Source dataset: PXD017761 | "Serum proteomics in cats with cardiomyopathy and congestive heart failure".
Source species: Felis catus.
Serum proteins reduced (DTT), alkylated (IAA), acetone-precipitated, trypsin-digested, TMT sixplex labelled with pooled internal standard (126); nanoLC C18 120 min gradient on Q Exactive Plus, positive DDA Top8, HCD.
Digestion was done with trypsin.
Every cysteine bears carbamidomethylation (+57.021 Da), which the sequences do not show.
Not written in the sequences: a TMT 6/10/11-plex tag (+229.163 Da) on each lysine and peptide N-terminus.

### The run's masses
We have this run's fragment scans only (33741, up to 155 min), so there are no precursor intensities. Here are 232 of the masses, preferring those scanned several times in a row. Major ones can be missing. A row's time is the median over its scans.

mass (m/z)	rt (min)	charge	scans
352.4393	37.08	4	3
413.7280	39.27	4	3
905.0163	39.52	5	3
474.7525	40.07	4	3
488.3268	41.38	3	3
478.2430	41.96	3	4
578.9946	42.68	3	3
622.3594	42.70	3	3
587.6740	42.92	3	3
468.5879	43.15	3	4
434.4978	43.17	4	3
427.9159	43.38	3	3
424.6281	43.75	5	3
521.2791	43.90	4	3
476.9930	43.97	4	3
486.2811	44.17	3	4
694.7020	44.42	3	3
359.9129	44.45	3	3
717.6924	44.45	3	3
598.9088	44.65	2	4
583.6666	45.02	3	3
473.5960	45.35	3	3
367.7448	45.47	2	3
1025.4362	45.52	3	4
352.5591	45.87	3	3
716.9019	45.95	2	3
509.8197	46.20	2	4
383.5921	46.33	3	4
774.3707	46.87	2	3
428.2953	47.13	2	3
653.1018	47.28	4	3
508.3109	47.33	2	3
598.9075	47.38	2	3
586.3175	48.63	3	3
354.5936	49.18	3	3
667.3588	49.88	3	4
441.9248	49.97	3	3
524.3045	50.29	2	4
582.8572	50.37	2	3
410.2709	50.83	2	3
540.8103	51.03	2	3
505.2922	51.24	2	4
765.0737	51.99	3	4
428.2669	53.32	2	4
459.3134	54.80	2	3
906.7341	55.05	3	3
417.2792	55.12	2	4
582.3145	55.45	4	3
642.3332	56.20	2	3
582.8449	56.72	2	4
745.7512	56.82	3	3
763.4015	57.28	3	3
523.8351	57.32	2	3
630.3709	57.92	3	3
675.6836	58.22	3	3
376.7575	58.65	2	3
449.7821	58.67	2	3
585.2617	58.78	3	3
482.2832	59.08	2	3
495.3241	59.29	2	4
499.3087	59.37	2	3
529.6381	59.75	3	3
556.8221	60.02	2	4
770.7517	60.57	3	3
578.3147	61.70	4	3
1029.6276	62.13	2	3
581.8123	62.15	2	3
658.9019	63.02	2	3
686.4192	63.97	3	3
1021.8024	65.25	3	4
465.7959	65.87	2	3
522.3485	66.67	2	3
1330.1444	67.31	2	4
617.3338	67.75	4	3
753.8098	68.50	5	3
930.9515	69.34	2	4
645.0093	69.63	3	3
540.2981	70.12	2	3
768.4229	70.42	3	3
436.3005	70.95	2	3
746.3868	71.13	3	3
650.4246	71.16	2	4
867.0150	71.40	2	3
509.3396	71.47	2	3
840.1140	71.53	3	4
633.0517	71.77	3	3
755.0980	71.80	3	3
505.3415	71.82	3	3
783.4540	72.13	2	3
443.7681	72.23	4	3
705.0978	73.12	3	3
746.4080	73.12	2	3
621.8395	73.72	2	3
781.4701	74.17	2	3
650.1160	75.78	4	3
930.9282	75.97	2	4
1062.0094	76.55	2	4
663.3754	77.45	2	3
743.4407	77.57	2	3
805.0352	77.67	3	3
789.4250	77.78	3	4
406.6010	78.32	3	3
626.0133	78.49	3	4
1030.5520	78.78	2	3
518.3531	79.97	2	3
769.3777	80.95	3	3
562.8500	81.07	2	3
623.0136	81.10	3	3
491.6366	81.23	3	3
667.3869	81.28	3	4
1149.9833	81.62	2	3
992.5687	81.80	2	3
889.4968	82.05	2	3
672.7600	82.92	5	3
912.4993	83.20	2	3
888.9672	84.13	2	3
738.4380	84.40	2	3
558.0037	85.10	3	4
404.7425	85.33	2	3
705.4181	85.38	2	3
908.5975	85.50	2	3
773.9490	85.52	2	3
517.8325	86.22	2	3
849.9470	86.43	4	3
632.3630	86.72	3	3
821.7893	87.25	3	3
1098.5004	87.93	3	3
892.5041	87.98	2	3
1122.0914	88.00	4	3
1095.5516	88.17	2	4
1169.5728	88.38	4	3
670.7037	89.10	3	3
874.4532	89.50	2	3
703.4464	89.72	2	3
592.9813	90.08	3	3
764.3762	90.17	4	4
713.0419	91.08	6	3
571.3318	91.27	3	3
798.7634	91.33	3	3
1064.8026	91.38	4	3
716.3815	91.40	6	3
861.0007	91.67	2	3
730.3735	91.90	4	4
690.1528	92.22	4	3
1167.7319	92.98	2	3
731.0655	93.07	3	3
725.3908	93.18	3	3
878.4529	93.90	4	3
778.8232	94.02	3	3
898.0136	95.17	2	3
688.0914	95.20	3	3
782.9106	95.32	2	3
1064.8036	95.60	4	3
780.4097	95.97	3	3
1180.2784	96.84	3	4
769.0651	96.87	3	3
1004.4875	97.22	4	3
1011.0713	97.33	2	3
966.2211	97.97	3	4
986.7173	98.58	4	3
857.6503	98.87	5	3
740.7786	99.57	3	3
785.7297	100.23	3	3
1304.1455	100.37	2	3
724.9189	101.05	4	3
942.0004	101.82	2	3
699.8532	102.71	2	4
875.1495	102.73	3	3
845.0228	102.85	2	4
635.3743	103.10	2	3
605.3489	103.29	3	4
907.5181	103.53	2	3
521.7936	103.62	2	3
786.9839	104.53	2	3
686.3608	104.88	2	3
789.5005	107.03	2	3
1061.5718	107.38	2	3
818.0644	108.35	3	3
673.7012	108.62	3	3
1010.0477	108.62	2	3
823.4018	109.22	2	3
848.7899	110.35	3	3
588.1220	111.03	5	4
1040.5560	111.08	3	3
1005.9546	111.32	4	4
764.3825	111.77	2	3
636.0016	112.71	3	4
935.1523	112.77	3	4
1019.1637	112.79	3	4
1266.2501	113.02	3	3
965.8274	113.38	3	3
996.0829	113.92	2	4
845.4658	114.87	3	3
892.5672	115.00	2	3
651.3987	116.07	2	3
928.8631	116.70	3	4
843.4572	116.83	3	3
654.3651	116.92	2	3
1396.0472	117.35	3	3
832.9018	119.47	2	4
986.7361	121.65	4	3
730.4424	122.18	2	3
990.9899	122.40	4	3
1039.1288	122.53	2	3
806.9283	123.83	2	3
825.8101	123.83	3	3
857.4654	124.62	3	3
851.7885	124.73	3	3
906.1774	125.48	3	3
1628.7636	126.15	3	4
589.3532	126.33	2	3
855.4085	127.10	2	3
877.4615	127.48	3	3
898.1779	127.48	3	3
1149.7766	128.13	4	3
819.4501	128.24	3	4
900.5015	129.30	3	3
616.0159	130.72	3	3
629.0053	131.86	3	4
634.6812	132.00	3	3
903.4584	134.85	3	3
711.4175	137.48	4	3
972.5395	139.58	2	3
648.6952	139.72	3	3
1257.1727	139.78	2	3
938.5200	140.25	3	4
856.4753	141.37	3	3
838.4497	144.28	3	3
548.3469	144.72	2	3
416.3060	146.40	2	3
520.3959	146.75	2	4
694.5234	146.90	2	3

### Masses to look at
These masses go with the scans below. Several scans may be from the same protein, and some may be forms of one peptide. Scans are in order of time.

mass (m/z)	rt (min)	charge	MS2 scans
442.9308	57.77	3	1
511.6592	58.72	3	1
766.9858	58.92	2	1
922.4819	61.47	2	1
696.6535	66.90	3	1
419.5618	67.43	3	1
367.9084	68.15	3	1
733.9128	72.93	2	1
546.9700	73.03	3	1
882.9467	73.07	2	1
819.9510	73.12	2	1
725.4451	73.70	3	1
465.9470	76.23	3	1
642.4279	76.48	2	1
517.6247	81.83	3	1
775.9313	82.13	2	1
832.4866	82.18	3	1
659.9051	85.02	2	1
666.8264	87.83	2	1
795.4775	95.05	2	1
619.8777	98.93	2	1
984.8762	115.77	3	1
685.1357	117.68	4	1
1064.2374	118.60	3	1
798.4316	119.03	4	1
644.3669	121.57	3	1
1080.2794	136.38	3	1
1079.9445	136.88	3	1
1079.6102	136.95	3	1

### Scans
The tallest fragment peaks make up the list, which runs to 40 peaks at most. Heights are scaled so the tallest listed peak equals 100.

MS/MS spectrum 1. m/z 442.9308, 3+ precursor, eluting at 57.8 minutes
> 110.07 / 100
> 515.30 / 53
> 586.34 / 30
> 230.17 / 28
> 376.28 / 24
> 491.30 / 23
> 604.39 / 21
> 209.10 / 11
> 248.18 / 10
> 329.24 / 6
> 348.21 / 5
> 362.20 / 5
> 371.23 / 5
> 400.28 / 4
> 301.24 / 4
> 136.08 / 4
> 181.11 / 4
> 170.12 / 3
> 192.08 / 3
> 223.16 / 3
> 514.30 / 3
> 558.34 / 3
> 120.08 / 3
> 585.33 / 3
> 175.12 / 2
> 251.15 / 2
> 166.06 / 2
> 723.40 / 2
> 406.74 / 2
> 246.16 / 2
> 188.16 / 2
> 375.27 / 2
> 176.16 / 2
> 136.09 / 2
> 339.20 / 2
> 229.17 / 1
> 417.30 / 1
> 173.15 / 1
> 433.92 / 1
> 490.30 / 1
Plausible peptides:
#1 VADAHLDK [high]
Source protein: Histidine-rich glycoprotein (HRG, A0ABI7ZG80)
Assigned peaks: 376.28 [y_1], 491.30 [y_2], 604.39 [y_3], 371.23 [y_4 2+], 406.74 [y_5 2+], 329.24 [b_1], 400.28 [b_2], 515.30 [b_3], 586.34 [b_4], 723.40 [b_5], 362.20 [b_5 2+], 301.24 [a_1], 558.34 [a_4], 181.11 [AH-CO internal], 209.10 [AH internal], 223.16 [HL-CO internal], 251.15 [HL internal], 110.07 [immonium H], 230.17 [whole tag]

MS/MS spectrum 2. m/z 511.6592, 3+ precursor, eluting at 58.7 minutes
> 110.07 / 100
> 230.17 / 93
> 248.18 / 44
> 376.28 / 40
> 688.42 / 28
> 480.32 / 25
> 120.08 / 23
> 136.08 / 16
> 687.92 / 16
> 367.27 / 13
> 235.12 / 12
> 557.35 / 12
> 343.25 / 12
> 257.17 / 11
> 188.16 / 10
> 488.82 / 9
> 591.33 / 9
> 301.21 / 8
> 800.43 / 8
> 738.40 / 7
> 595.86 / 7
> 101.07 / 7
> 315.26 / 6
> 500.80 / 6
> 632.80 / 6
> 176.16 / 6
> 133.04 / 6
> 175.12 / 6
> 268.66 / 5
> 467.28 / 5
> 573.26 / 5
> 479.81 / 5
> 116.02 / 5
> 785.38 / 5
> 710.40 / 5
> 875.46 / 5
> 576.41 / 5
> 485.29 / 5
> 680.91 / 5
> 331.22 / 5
Plausible peptides:
#1 LVDQDKK [fairly high]
Source protein: Acrosin (CFI, A0ABI7ZBP8)
Assigned peaks: 376.28 [y_1], 367.27 [y_2 2+], 488.82 [y_4 2+], 595.86 [y_6 2+], 343.25 [b_1], 557.35 [b_3], 800.43 [b_5], 479.81 [y_4-H2O 2+], 315.26 [a_1], 101.07 [immonium Q], 230.17 [whole tag]

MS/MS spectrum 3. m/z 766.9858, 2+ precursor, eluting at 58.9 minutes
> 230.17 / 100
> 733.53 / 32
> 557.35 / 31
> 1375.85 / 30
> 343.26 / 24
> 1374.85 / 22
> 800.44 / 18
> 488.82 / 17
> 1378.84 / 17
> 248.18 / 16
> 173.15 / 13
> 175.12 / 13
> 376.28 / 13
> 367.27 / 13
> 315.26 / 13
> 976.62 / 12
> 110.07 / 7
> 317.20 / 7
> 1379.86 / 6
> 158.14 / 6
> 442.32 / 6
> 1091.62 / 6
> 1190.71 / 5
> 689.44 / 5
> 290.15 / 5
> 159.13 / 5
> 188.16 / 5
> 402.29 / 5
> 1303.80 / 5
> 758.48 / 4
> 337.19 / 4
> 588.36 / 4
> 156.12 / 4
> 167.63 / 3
The same neutral mass as scan 2, in a different charge state and at about the same time. Shared peaks include scan 2's b_1, b_3, b_5, y_1 and y_4 2+.
Plausible peptides:
#1 LVDQDKK [high]
Source protein: Acrosin (CFI, A0ABI7ZBP8)
Assigned peaks: 376.28 [y_1], 733.53 [y_2], 976.62 [y_4], 488.82 [y_4 2+], 343.26 [b_1], 442.32 [b_2], 557.35 [b_3], 800.44 [b_5], 315.26 [a_1], 758.48 [precursor-NH3 2+], 230.17 [whole tag]

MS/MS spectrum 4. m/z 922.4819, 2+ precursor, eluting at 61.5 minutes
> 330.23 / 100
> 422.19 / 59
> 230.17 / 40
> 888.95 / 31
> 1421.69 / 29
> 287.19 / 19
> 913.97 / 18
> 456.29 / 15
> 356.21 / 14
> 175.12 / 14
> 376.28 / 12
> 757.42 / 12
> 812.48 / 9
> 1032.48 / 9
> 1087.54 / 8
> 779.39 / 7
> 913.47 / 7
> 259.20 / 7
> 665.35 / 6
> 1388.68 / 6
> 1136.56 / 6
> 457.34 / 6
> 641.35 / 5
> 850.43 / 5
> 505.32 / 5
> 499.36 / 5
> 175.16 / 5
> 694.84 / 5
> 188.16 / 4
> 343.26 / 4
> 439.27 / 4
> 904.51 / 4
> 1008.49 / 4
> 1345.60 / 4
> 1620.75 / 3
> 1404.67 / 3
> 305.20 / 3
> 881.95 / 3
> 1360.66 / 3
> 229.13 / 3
Plausible peptides:
#1 LRPTDCDATEPLAR [fairly high]
Source protein: Histidine-rich glycoprotein (HRG, A0ABI7ZG80)
Assigned peaks: 175.12 [y_1], 456.29 [y_4], 757.42 [y_7], 1032.48 [y_9], 1345.60 [y_12], 343.26 [b_1], 499.36 [b_2], 812.48 [b_5], 1087.54 [b_7], 1388.68 [b_10], 694.84 [b_10 2+], 229.13 [y_2-NH3], 439.27 [y_4-NH3], 913.47 [precursor-H2O 2+], 913.97 [precursor-NH3 2+], 230.17 [whole tag]

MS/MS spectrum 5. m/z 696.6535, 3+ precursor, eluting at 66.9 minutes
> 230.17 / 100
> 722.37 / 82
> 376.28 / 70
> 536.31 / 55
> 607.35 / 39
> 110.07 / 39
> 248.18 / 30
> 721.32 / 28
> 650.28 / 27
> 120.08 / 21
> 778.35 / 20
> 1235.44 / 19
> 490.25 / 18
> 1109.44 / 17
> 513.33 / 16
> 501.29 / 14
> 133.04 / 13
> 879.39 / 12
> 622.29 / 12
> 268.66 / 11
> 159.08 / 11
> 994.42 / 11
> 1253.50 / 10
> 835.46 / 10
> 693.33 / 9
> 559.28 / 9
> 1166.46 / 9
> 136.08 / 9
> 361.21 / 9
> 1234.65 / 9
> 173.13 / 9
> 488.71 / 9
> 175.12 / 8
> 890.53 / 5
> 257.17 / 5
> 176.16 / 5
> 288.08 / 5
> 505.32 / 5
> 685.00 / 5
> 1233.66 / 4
Plausible peptides:
#1 MECAGTDDGSIDACK [high]
Source protein: Acrosin (CFI, A0ABI7ZBP8)
Assigned peaks: 376.28 [y_1], 536.31 [y_2], 268.66 [y_2 2+], 607.35 [y_3], 722.37 [y_4], 835.46 [y_5], 361.21 [b_1], 490.25 [b_2], 650.28 [b_3], 721.32 [b_4], 778.35 [b_5], 879.39 [b_6], 994.42 [b_7], 1109.44 [b_8], 1166.46 [b_9], 1253.50 [b_10], 622.29 [a_3], 693.33 [a_4], 159.08 [GT internal], 288.08 [DDG internal], 133.04 [immonium C(cam)], 230.17 [whole tag]

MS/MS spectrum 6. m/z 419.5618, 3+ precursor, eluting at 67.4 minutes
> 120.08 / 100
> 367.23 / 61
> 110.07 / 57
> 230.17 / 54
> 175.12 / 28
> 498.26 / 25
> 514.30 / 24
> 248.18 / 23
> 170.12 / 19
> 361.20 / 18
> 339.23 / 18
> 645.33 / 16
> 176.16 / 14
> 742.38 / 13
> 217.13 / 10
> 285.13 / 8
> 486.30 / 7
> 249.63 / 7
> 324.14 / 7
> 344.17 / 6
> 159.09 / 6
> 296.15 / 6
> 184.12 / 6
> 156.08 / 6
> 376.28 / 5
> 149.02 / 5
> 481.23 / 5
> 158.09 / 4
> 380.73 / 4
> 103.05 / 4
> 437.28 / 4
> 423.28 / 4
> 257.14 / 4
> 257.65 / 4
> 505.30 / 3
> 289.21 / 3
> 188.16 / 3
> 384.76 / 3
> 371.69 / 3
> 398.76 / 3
Plausible peptides:
#1 HFPFHWR picked at isotope +1 [high]
Source protein: Histidine-rich glycoprotein (HRG, A0ABI7ZG80)
Assigned peaks: 175.12 [y_1], 361.20 [y_2], 498.26 [y_3], 249.63 [y_3 2+], 645.33 [y_4], 742.38 [y_5], 371.69 [y_5 2+], 367.23 [b_1], 184.12 [b_1 2+], 514.30 [b_2], 257.65 [b_2 2+], 158.09 [y_1-NH3], 344.17 [y_2-NH3], 481.23 [y_3-NH3], 339.23 [a_1], 486.30 [a_2], 257.14 [FH-CO internal], 285.13 [FH internal], 296.15 [HW-CO internal], 324.14 [HW internal], 110.07 [immonium H], 120.08 [immonium F], 159.09 [immonium W], 230.17 [whole tag]

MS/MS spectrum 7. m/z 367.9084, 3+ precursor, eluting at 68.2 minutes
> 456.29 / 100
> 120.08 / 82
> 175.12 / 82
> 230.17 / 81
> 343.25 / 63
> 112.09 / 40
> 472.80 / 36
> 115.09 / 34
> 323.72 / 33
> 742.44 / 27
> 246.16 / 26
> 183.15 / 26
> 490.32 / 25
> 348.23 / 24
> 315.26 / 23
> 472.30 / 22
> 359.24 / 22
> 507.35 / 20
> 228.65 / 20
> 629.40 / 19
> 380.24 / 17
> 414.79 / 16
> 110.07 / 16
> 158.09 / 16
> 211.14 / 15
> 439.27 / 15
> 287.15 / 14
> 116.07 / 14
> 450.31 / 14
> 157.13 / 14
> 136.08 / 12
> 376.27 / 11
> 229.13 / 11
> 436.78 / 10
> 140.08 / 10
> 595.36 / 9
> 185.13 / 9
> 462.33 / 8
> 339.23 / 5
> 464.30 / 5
Plausible peptides:
#1 LFRPLAR [high]
Source protein: Carboxypeptidase N subunit 2 (CPN2, A0ABI7ZCT4)
Assigned peaks: 175.12 [y_1], 246.16 [y_2], 359.24 [y_3], 456.29 [y_4], 228.65 [y_4 2+], 380.24 [y_6 2+], 343.25 [b_1], 490.32 [b_2], 323.72 [b_3 2+], 464.30 [b_6 2+], 158.09 [y_1-NH3], 229.13 [y_2-NH3], 439.27 [y_4-NH3], 595.36 [y_5-NH3], 742.44 [y_6-NH3], 629.40 [b_3-NH3], 315.26 [a_1], 462.33 [a_2], 157.13 [LA-CO internal], 183.15 [PL-CO internal], 185.13 [LA internal], 211.14 [PL internal], 112.09 [immonium R-NH3], 120.08 [immonium F], 230.17 [whole tag]

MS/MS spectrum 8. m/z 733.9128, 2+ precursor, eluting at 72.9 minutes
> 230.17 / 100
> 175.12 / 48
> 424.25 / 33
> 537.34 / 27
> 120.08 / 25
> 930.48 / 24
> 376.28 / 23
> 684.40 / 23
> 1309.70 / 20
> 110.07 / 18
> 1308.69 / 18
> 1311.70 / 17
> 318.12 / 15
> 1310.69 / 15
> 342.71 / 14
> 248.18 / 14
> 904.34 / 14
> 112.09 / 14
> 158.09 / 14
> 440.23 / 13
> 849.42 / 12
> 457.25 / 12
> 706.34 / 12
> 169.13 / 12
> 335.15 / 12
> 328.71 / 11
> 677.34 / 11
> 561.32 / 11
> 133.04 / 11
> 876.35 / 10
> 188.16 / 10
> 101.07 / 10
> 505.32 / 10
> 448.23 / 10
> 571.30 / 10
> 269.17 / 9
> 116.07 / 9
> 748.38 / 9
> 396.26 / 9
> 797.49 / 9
Plausible peptides:
#1 HLGPDAFGGLPR picked at isotope +1 [low]
Source protein: Carboxypeptidase N subunit 2 (CPN2, A0ABI7ZCT4), if the peptide is right
Assigned peaks: 175.12 [y_1], 537.34 [b_3], 158.09 [y_1-NH3], 110.07 [immonium H], 112.09 [immonium R-NH3], 120.08 [immonium F], 230.17 [whole tag]

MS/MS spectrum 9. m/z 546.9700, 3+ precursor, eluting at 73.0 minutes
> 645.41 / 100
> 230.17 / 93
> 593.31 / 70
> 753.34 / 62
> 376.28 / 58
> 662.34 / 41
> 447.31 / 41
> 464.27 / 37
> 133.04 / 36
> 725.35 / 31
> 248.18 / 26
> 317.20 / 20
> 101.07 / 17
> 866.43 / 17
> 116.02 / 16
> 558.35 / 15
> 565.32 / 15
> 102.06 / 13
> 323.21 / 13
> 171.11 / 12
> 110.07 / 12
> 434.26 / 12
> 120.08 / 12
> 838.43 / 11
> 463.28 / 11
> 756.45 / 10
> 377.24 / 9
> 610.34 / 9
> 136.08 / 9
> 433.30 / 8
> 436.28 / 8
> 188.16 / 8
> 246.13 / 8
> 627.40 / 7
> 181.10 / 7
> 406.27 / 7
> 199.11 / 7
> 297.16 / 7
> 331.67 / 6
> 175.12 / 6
Plausible peptides:
#1 SFECLQPTAK [high]
Source protein: Acrosin (CFI, A0ABI7ZBP8)
Assigned peaks: 376.28 [y_1], 447.31 [y_2], 645.41 [y_4], 323.21 [y_4 2+], 317.20 [b_1], 464.27 [b_2], 593.31 [b_3], 753.34 [b_4], 866.43 [b_5], 627.40 [y_4-H2O], 756.45 [y_5-NH3], 436.28 [a_2], 565.32 [a_3], 725.35 [a_4], 838.43 [a_5], 171.11 [PT-CO internal], 181.10 [PT-H2O internal], 199.11 [PT internal], 101.07 [immonium Q], 102.06 [immonium E], 120.08 [immonium F], 133.04 [immonium C(cam)], 230.17 [whole tag]

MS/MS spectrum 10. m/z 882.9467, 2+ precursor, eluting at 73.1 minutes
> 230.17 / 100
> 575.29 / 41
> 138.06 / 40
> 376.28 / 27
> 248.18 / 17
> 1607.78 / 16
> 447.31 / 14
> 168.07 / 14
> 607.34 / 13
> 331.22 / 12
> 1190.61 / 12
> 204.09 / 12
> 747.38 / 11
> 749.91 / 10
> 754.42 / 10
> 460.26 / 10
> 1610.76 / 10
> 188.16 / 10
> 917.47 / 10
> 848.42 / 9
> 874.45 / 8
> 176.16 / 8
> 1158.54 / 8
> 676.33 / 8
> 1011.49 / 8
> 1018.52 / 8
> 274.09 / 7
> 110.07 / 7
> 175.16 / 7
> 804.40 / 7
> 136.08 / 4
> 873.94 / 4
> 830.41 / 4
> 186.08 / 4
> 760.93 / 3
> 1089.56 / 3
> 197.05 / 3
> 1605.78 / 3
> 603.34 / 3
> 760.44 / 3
Plausible peptides:
#1 TEDTATYFCAK [high]
Source protein: IgH variable region (A0A291NGT9)
Assigned peaks: 376.28 [y_1], 447.31 [y_2], 607.34 [y_3], 754.42 [y_4], 917.47 [y_5], 1018.52 [y_6], 1089.56 [y_7], 1190.61 [y_8], 331.22 [b_1], 460.26 [b_2], 575.29 [b_3], 676.33 [b_4], 747.38 [b_5], 848.42 [b_6], 1011.49 [b_7], 1158.54 [b_8], 830.41 [b_6-H2O], 873.94 [precursor-H2O 2+], 874.45 [precursor-NH3 2+], 136.08 [immonium Y], 230.17 [whole tag]

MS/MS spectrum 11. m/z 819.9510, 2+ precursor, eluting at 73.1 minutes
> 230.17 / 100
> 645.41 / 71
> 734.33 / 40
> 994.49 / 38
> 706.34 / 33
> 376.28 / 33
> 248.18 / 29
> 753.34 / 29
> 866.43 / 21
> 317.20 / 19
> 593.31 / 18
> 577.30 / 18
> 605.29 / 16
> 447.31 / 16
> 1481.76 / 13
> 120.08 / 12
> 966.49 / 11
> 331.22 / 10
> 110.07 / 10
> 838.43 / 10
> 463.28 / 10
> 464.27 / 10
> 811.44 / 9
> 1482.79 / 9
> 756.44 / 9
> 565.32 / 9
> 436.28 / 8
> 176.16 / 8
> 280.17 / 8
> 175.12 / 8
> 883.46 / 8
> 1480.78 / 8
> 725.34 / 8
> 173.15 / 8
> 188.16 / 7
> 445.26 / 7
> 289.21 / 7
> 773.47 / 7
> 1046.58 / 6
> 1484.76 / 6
The same neutral mass as scan 9, in a different charge state and at about the same time. Recurring here: that scan's b_1, b_2, b_3, b_4, b_5, y_1, y_2 and y_4.
Plausible peptides:
#1 SFECLQPTAK [high]
Source protein: Acrosin (CFI, A0ABI7ZBP8)
Assigned peaks: 376.28 [y_1], 447.31 [y_2], 645.41 [y_4], 773.47 [y_5], 1046.58 [y_7], 317.20 [b_1], 464.27 [b_2], 593.31 [b_3], 753.34 [b_4], 866.43 [b_5], 994.49 [b_6], 756.44 [y_5-NH3], 289.21 [a_1], 436.28 [a_2], 565.32 [a_3], 725.34 [a_4], 838.43 [a_5], 966.49 [a_6], 811.44 [precursor-NH3 2+], 120.08 [immonium F], 230.17 [whole tag]

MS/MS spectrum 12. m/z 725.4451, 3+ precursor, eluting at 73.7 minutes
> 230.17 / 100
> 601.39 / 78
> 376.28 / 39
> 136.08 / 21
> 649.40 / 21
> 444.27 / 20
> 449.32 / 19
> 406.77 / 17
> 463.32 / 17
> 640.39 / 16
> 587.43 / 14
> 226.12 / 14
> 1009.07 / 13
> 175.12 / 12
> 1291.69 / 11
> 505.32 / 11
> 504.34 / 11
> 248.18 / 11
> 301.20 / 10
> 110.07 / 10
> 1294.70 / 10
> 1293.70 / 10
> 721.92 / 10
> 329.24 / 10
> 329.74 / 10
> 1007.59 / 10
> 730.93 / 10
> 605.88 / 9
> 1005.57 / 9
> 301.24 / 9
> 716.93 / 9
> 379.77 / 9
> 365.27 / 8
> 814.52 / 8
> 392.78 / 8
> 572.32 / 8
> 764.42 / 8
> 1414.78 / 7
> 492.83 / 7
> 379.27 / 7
Plausible peptides:
#1 KPQLPSTSYIPQK [high]
Source protein: Acrosin (CFI, A0ABI7ZBP8)
Assigned peaks: 376.28 [y_1], 504.34 [y_2], 601.39 [y_3], 301.20 [y_3 2+], 587.43 [b_1], 406.77 [b_3 2+], 463.32 [b_4 2+], 605.88 [b_7 2+], 649.40 [b_8 2+], 730.93 [b_9 2+], 640.39 [b_8-H2O 2+], 721.92 [b_9-H2O 2+], 226.12 [PQ internal], 136.08 [immonium Y], 230.17 [whole tag]

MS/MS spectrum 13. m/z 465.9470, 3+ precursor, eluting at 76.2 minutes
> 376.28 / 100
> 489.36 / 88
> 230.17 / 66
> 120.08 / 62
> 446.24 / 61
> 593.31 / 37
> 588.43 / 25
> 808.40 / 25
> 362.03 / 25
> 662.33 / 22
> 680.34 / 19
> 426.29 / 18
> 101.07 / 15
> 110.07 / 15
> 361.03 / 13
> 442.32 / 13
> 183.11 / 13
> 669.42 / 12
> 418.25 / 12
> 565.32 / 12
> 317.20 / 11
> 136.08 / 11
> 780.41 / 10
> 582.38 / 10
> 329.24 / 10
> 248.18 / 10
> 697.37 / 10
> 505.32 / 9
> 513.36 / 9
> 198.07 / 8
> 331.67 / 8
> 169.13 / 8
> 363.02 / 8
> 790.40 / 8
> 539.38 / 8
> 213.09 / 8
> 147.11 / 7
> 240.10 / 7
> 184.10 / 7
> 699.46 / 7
Plausible peptides:
#1 SEFSQVLK [high]
Source protein: Histidine-rich glycoprotein (HRG, A0ABI7ZG80)
Assigned peaks: 376.28 [y_1], 489.36 [y_2], 588.43 [y_3], 317.20 [b_1], 446.24 [b_2], 593.31 [b_3], 680.34 [b_4], 808.40 [b_5], 699.46 [y_4-NH3], 662.33 [b_4-H2O], 790.40 [b_5-H2O], 418.25 [a_2], 565.32 [a_3], 780.41 [a_5], 101.07 [immonium Q], 120.08 [immonium F], 230.17 [whole tag]

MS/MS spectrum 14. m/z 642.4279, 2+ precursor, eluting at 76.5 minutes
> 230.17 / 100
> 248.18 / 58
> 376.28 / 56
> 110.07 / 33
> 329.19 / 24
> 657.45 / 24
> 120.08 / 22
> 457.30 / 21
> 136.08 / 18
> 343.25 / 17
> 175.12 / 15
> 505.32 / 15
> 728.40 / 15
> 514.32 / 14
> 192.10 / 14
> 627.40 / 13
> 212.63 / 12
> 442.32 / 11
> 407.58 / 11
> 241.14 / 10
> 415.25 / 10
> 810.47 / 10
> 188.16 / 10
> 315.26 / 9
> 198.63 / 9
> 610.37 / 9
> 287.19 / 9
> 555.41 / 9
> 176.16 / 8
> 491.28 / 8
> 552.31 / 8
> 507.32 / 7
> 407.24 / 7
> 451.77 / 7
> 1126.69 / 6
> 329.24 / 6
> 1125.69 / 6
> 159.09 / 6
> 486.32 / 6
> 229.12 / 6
Plausible peptides:
#1 GQVLPALK [fairly high]
Source protein: Carboxypeptidase N subunit 2 (CPN2, A0ABI7ZCT4)
Assigned peaks: 376.28 [y_1], 657.45 [y_4], 287.19 [b_1], 415.25 [b_2], 514.32 [b_3], 627.40 [b_4], 610.37 [b_4-NH3], 486.32 [a_3], 230.17 [whole tag]

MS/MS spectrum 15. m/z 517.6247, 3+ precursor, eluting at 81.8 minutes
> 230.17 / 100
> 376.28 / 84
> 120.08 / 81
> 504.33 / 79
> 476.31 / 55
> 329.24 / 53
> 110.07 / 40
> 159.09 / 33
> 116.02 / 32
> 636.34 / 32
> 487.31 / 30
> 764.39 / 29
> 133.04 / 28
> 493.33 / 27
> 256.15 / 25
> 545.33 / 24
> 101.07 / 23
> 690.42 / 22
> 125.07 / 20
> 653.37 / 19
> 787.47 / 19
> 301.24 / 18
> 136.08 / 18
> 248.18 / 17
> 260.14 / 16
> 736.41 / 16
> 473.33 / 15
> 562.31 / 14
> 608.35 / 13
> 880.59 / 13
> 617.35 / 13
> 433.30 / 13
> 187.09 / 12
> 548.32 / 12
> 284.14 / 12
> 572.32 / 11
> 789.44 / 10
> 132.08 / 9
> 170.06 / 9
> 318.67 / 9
Plausible peptides:
#1 VFCQPWQK [high]
Source protein: Acrosin (CFI, A0ABI7ZBP8)
Assigned peaks: 376.28 [y_1], 504.33 [y_2], 690.42 [y_3], 787.47 [y_4], 329.24 [b_1], 476.31 [b_2], 636.34 [b_3], 764.39 [b_4], 487.31 [y_2-NH3], 301.24 [a_1], 608.35 [a_3], 736.41 [a_4], 256.15 [PW-CO internal], 284.14 [PW internal], 101.07 [immonium Q], 120.08 [immonium F], 133.04 [immonium C(cam)], 159.09 [immonium W], 230.17 [whole tag]

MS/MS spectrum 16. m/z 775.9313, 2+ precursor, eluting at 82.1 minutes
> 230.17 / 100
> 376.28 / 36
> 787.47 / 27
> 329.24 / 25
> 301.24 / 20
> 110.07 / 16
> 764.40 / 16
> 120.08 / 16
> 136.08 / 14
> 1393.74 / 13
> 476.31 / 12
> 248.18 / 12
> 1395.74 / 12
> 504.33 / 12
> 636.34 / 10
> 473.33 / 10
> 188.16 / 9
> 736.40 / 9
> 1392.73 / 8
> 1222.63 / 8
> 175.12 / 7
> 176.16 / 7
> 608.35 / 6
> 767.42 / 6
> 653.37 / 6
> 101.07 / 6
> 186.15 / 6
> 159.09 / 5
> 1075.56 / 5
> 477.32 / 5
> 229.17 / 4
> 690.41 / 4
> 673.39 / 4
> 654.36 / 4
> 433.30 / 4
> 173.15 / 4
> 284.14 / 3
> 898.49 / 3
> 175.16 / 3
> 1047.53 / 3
The same neutral mass as scan 15, in a different charge state and at about the same time. The peaks in common include scan 15's b_1, b_2, b_3, b_4, y_1, y_2, y_3 and y_4.
Plausible peptides:
#1 VFCQPWQK [high]
Source protein: Acrosin (CFI, A0ABI7ZBP8)
Assigned peaks: 376.28 [y_1], 504.33 [y_2], 690.41 [y_3], 787.47 [y_4], 1075.56 [y_6], 1222.63 [y_7], 329.24 [b_1], 476.31 [b_2], 636.34 [b_3], 764.40 [b_4], 1047.53 [b_6], 673.39 [y_3-NH3], 898.49 [y_5-NH3], 301.24 [a_1], 608.35 [a_3], 736.40 [a_4], 767.42 [precursor-NH3 2+], 284.14 [PW internal], 101.07 [immonium Q], 120.08 [immonium F], 159.09 [immonium W], 230.17 [whole tag]

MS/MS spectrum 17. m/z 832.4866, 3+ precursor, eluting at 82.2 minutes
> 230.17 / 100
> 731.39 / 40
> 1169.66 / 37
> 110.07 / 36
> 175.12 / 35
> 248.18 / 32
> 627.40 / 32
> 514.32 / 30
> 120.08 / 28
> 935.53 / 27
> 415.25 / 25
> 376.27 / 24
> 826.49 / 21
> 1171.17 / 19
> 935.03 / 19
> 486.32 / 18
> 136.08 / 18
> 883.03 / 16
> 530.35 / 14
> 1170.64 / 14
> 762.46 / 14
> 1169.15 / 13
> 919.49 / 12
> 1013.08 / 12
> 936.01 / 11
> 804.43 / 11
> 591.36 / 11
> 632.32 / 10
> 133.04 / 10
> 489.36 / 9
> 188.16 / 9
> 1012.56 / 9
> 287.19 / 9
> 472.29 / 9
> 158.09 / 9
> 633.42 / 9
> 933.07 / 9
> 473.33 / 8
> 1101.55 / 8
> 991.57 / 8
Compared with scan 14, this peptide measures about 1211.60 Da heavier. Shared peaks include that scan's b_1, b_2, b_3 and b_4.
Plausible peptides:
#1 GQVLPALKEEQLVCPVTR [high]
Source protein: Carboxypeptidase N subunit 2 (CPN2, A0ABI7ZCT4)
Assigned peaks: 175.12 [y_1], 472.29 [y_4], 632.32 [y_5], 731.39 [y_6], 935.03 [y_14 2+], 991.57 [y_15 2+], 287.19 [b_1], 415.25 [b_2], 514.32 [b_3], 627.40 [b_4], 633.42 [b_8 2+], 762.46 [b_10 2+], 826.49 [b_11 2+], 883.03 [b_12 2+], 158.09 [y_1-NH3], 486.32 [a_3], 133.04 [immonium C(cam)], 230.17 [whole tag], 935.53 [y_14 2+ iso1]

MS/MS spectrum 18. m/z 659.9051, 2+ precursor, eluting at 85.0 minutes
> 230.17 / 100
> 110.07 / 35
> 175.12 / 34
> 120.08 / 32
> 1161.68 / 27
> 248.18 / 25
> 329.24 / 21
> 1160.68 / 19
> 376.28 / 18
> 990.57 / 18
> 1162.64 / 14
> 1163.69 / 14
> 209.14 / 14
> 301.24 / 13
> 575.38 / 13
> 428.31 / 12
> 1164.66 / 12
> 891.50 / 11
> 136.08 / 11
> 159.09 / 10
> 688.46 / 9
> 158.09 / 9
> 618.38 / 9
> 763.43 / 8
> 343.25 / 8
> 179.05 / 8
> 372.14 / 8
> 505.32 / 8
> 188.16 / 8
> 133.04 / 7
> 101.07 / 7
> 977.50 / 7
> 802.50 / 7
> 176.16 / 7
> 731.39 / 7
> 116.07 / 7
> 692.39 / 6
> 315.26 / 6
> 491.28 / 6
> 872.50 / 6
Plausible peptides:
#1 VVFLNTQLR [high]
Source protein: Carboxypeptidase N subunit 2 (CPN2, A0ABI7ZCT4)
Assigned peaks: 175.12 [y_1], 891.50 [y_7], 990.57 [y_8], 329.24 [b_1], 428.31 [b_2], 575.38 [b_3], 688.46 [b_4], 802.50 [b_5], 158.09 [y_1-NH3], 301.24 [a_1], 101.07 [immonium Q], 120.08 [immonium F], 230.17 [whole tag]

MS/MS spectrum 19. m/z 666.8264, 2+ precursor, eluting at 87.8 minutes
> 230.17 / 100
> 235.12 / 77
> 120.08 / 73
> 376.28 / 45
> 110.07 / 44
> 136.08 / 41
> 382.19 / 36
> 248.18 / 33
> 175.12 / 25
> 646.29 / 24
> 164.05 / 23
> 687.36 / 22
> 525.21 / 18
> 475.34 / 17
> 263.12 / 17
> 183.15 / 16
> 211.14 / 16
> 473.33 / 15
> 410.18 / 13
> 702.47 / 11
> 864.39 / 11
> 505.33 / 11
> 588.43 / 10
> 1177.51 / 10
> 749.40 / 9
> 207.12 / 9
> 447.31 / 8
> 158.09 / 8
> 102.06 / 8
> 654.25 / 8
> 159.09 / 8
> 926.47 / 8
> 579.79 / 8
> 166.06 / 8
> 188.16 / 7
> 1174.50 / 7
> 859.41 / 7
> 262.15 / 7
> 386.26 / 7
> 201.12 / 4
Plausible peptides:
#1 EN[Deamidated]GDFAFFR [medium]
Source protein: Histidine-rich glycoprotein (HRG, A0ABI7ZG80), if the peptide is right
Assigned peaks: 175.12 [y_1], 687.36 [y_5], 859.41 [y_7], 646.29 [b_4], 864.39 [b_6], 158.09 [y_1-NH3], 102.06 [immonium E], 120.08 [immonium F], 230.17 [whole tag]

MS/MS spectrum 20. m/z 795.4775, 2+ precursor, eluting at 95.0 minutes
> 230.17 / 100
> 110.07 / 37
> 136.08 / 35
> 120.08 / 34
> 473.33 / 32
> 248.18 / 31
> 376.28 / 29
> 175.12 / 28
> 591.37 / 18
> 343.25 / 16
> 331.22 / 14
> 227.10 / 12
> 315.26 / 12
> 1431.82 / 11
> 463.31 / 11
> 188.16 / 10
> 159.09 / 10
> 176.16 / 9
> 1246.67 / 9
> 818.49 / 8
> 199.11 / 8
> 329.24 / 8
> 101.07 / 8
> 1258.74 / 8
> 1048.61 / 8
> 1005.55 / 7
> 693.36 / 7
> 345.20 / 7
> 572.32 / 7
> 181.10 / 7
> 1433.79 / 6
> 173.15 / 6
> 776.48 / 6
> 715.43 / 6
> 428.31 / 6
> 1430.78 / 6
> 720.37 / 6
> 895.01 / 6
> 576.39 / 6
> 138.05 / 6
Plausible peptides:
#1 LTFLNLQGNALR picked at isotope +1 [low]
Source protein: Carboxypeptidase N subunit 2 (CPN2, A0ABI7ZCT4), if the peptide is right
Assigned peaks: 175.12 [y_1], 1246.67 [y_11], 343.25 [b_1], 591.37 [b_3], 818.49 [b_5], 315.26 [a_1], 101.07 [immonium Q], 120.08 [immonium F], 230.17 [whole tag]

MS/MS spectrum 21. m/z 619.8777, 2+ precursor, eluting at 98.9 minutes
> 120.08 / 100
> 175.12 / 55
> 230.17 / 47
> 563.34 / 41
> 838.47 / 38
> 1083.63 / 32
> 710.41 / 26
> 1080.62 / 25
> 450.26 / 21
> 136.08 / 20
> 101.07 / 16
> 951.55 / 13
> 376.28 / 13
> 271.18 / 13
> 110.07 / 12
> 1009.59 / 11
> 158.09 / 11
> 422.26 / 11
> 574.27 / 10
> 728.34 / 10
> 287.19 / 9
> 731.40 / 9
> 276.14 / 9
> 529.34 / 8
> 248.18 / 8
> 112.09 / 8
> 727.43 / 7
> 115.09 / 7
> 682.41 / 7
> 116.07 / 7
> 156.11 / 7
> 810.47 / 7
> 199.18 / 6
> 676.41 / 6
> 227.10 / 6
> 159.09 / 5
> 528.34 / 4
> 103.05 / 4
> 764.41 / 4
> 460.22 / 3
Plausible peptides:
#1 GYLFQLLR [high]
Source protein: Histidine-rich glycoprotein (HRG, A0ABI7ZG80)
Assigned peaks: 175.12 [y_1], 529.34 [y_4], 676.41 [y_5], 287.19 [b_1], 450.26 [b_2], 563.34 [b_3], 710.41 [b_4], 838.47 [b_5], 951.55 [b_6], 158.09 [y_1-NH3], 271.18 [y_2-NH3], 422.26 [a_2], 682.41 [a_4], 810.47 [a_5], 276.14 [FQ internal], 101.07 [immonium Q], 112.09 [immonium R-NH3], 120.08 [immonium F], 136.08 [immonium Y], 230.17 [whole tag]

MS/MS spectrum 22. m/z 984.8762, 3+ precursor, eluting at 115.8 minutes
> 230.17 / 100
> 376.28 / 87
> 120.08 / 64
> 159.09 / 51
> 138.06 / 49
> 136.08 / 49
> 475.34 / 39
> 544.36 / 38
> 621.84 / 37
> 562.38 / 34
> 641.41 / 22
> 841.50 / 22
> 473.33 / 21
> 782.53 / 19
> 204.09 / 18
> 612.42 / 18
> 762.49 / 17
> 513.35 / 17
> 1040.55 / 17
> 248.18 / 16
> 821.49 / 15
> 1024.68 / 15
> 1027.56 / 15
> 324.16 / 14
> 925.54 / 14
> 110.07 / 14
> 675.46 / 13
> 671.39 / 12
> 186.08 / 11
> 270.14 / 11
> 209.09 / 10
Plausible peptides:
#1 VINN[Deamidated]GLWNTVSVEELEYSISVK [medium]
#2 VIN[Deamidated]NGLWNTVSVEELEYSISVK [very low]
Source protein: Vitamin K-dependent protein S (PROS1, A0ABI7XN73)
Assigned peaks (best match): 376.28 [y_1], 475.34 [y_2], 562.38 [y_3], 675.46 [y_4], 762.49 [y_5], 925.54 [y_6], 671.39 [b_4], 841.50 [b_6], 544.36 [y_3-H2O], 136.08 [immonium Y], 159.09 [immonium W], 230.17 [whole tag]

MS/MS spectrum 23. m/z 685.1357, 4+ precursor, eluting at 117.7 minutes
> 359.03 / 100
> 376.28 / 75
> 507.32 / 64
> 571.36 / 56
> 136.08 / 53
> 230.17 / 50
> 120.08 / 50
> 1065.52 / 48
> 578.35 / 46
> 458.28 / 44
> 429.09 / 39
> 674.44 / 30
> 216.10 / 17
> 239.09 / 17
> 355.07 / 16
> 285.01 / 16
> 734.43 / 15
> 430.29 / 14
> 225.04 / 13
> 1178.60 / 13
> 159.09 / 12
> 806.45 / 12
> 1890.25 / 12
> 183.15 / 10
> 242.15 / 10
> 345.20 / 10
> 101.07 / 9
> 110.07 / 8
Plausible peptides:
#1 DIIYSEDLQSQLAILDIAMK [high]
Source protein: Vitamin K-dependent protein S (PROS1, A0ABI7XN73)
Assigned peaks: 376.28 [y_1], 507.32 [y_2], 578.35 [y_3], 806.45 [y_5], 345.20 [b_1], 458.28 [b_2], 571.36 [b_3], 734.43 [b_4], 1065.52 [b_7], 1178.60 [b_8], 430.29 [a_2], 216.10 [QS internal], 242.15 [LQ internal], 101.07 [immonium Q], 136.08 [immonium Y], 230.17 [whole tag]

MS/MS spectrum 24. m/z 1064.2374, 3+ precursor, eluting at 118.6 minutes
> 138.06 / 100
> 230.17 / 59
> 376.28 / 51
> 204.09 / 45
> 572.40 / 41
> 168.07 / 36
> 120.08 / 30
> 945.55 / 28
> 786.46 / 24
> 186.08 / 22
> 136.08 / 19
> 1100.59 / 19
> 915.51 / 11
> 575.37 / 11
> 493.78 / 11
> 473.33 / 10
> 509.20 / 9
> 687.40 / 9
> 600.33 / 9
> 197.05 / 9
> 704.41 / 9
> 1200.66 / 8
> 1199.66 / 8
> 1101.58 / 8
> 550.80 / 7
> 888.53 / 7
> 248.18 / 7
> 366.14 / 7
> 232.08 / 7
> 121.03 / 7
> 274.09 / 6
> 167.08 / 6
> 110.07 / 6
Plausible peptides:
#1 AWSIVEANVACLELGFQQGALEAQK [fairly high]
Source protein: Acrosin (CFI, A0ABI7ZBP8)
Assigned peaks: 376.28 [y_1], 575.37 [y_3], 704.41 [y_4], 888.53 [y_6], 945.55 [y_7], 687.40 [b_4], 786.46 [b_5], 915.51 [b_6], 1100.59 [b_8], 1199.66 [b_9], 120.08 [immonium F], 230.17 [whole tag], 1200.66 [b_9 iso1]

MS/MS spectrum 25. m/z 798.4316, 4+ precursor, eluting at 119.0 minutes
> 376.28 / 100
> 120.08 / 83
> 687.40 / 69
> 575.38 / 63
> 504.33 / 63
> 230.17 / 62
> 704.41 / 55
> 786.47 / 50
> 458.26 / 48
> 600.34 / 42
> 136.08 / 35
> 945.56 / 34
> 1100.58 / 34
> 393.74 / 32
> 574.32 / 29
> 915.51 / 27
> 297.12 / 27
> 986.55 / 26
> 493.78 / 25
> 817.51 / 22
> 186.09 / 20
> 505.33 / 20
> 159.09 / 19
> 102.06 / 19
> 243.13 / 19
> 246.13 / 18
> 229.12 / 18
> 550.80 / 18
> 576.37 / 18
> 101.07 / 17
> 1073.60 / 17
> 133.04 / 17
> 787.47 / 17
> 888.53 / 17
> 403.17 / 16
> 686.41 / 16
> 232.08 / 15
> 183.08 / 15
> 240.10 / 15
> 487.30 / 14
The same neutral mass as scan 24, in a different charge state and at about the same time. Recurring here: that scan's b_5, b_6, b_8, y_1, y_3, y_4, y_6 and y_7.
Plausible peptides:
#1 AWSIVEANVACLELGFQQGALEAQK [high]
Source protein: Acrosin (CFI, A0ABI7ZBP8)
Assigned peaks: 376.28 [y_1], 504.33 [y_2], 575.38 [y_3], 704.41 [y_4], 817.51 [y_5], 888.53 [y_6], 945.56 [y_7], 1073.60 [y_8], 574.32 [b_3], 687.40 [b_4], 786.47 [b_5], 915.51 [b_6], 986.55 [b_7], 1100.58 [b_8], 487.30 [y_2-NH3], 686.41 [y_4-H2O], 186.09 [AN internal], 229.12 [VE internal], 232.08 [AC internal], 243.13 [LE internal], 403.17 [CLE internal], 101.07 [immonium Q], 102.06 [immonium E], 120.08 [immonium F], 133.04 [immonium C(cam)], 159.09 [immonium W], 230.17 [whole tag]

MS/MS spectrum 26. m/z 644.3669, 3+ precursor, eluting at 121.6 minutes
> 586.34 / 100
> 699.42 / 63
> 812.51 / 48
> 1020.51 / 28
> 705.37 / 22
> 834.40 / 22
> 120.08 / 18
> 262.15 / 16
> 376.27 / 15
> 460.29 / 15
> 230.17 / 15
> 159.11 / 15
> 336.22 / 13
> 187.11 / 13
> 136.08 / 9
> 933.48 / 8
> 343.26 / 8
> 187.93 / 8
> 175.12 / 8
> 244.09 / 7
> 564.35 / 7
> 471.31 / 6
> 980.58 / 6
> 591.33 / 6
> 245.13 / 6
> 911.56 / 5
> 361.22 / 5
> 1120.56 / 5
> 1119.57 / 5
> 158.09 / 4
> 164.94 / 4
Plausible peptides:
#1 LQDILVSVENMVVSR [high]
Source protein: Vitamin K-dependent protein S (PROS1, A0ABI7XN73)
Assigned peaks: 175.12 [y_1], 262.15 [y_2], 361.22 [y_3], 460.29 [y_4], 591.33 [y_5], 705.37 [y_6], 834.40 [y_7], 933.48 [y_8], 1020.51 [y_9], 1119.57 [y_10], 343.26 [b_1], 471.31 [b_2], 586.34 [b_3], 699.42 [b_4], 812.51 [b_5], 911.56 [b_6], 158.09 [y_1-NH3], 245.13 [y_2-NH3], 980.58 [b_7-H2O], 159.11 [VS-CO internal], 187.11 [VS internal], 244.09 [QD internal], 230.17 [whole tag]

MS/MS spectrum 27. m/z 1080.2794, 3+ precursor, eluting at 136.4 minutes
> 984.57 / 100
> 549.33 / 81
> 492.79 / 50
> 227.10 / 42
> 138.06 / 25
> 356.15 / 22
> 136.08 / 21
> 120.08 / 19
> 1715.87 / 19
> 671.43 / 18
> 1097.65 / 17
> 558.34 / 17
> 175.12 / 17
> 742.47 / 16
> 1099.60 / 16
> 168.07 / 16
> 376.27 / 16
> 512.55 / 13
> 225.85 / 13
Plausible peptides:
#1 TLNLAQNLLAQLPEELFDPLGSLQTLR picked at isotope +2 [fairly high]
Source protein: Carboxypeptidase N subunit 2 (CPN2, A0ABI7ZCT4)
Assigned peaks: 175.12 [y_1], 492.79 [y_9 2+], 1099.60 [y_10], 558.34 [b_3], 671.43 [b_4], 742.47 [b_5], 984.57 [b_7], 1097.65 [b_8], 227.10 [PE internal], 356.15 [PEE internal], 120.08 [immonium F]

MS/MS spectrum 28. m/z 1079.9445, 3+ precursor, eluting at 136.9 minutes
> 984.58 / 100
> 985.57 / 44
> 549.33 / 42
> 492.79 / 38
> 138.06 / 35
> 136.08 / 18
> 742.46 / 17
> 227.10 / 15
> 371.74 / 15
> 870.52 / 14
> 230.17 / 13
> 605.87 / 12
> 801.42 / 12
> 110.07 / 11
Plausible peptides:
#1 TLNLAQNLLAQLPEELFDPLGSLQ[Deamidated]TLR [very low]
#2 TLNLAQNLLAQLPEELFDPLGSLQTLR picked at isotope +1 [very low]
Source protein: Carboxypeptidase N subunit 2 (CPN2, A0ABI7ZCT4), if the peptide is right
Assigned peaks (best match): 985.57 [y_9], 742.46 [b_5], 870.52 [b_6], 984.58 [b_7], 801.42 [y_14-NH3 2+], 227.10 [PE internal], 230.17 [whole tag]

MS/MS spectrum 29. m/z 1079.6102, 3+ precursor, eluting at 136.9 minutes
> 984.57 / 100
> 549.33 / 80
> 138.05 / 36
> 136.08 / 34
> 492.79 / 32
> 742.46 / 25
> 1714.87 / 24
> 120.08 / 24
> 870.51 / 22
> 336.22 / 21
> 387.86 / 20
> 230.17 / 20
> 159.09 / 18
Plausible peptides:
#1 TLNLAQNLLAQLPEELFDPLGSLQTLR [low]
Source protein: Carboxypeptidase N subunit 2 (CPN2, A0ABI7ZCT4), if the peptide is right
Assigned peaks: 1714.87 [y_15], 742.46 [b_5], 984.57 [b_7], 870.51 [y_8-NH3], 120.08 [immonium F], 230.17 [whole tag]

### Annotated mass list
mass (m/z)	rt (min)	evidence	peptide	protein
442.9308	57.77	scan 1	VADAHLDK	HRG
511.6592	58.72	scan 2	LVDQDKK	CFI
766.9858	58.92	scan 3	LVDQDKK	CFI
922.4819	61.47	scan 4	LRPTDCDATEPLAR	HRG
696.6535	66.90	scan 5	MECAGTDDGSIDACK	CFI
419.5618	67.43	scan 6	HFPFHWR picked at isotope +1	HRG
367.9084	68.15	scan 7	LFRPLAR	CPN2
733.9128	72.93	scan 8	HLGPDAFGGLPR picked at isotope +1 (only a guess)	CPN2, if the peptide is right
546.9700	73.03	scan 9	SFECLQPTAK	CFI
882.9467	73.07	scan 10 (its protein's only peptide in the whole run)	TEDTATYFCAK	IgH variable region (A0A291NGT9) (rests on one peptide)
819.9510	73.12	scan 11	SFECLQPTAK	CFI
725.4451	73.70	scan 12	KPQLPSTSYIPQK	CFI
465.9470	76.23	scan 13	SEFSQVLK	HRG
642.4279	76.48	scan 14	GQVLPALK	CPN2
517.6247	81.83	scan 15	VFCQPWQK	CFI
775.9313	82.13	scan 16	VFCQPWQK	CFI
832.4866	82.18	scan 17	GQVLPALKEEQLVCPVTR	CPN2
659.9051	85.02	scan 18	VVFLNTQLR	CPN2
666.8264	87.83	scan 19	EN[Deamidated]GDFAFFR (uncertain)	HRG, if the peptide is right
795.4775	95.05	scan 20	LTFLNLQGNALR picked at isotope +1 (uncertain)	CPN2, if the peptide is right
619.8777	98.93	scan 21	GYLFQLLR	HRG
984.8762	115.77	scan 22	VINN[Deamidated]GLWNTVSVEELEYSISVK (uncertain)	PROS1
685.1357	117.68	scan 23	DIIYSEDLQSQLAILDIAMK	PROS1
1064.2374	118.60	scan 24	AWSIVEANVACLELGFQQGALEAQK	CFI
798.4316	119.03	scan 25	AWSIVEANVACLELGFQQGALEAQK	CFI
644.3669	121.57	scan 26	LQDILVSVENMVVSR	PROS1
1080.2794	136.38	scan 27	TLNLAQNLLAQLPEELFDPLGSLQTLR picked at isotope +2	CPN2
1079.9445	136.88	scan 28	TLNLAQNLLAQLPEELFDPLGSLQ[Deamidated]TLR (only a guess)	CPN2, if the peptide is right
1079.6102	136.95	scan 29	TLNLAQNLLAQLPEELFDPLGSLQTLR (uncertain)	CPN2, if the peptide is right

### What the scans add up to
- Scans 1, 4, 6, 13 and 21: 5 peptides of Histidine-rich glycoprotein (HRG, A0ABI7ZG80). These scans cover residues 36-49, 62-77, 482-488 and 545-552 of its 571 residues. Scan 19 may belong here too.
- Scans 2, 3, 5, 9, 11, 12, 15, 16, 24 and 25: 6 peptides of Acrosin (CFI, A0ABI7ZBP8). These scans cover residues 31-43, 63-70, 107-116, 148-154, 161-185 and 588-602 of its 663 residues.
- Scans 7, 14, 17, 18 and 27: 5 peptides of Carboxypeptidase N subunit 2 (CPN2, A0ABI7ZCT4). These scans cover residues 92-100, 178-184, 187-213 and 446-463 of its 561 residues. Scans 8, 20, 28 and 29 may belong here too.
- Scans 22, 23 and 26: 3 peptides of Vitamin K-dependent protein S (PROS1, A0ABI7XN73). These scans cover residues 419-440, 588-602 and 634-653 of its 717 residues.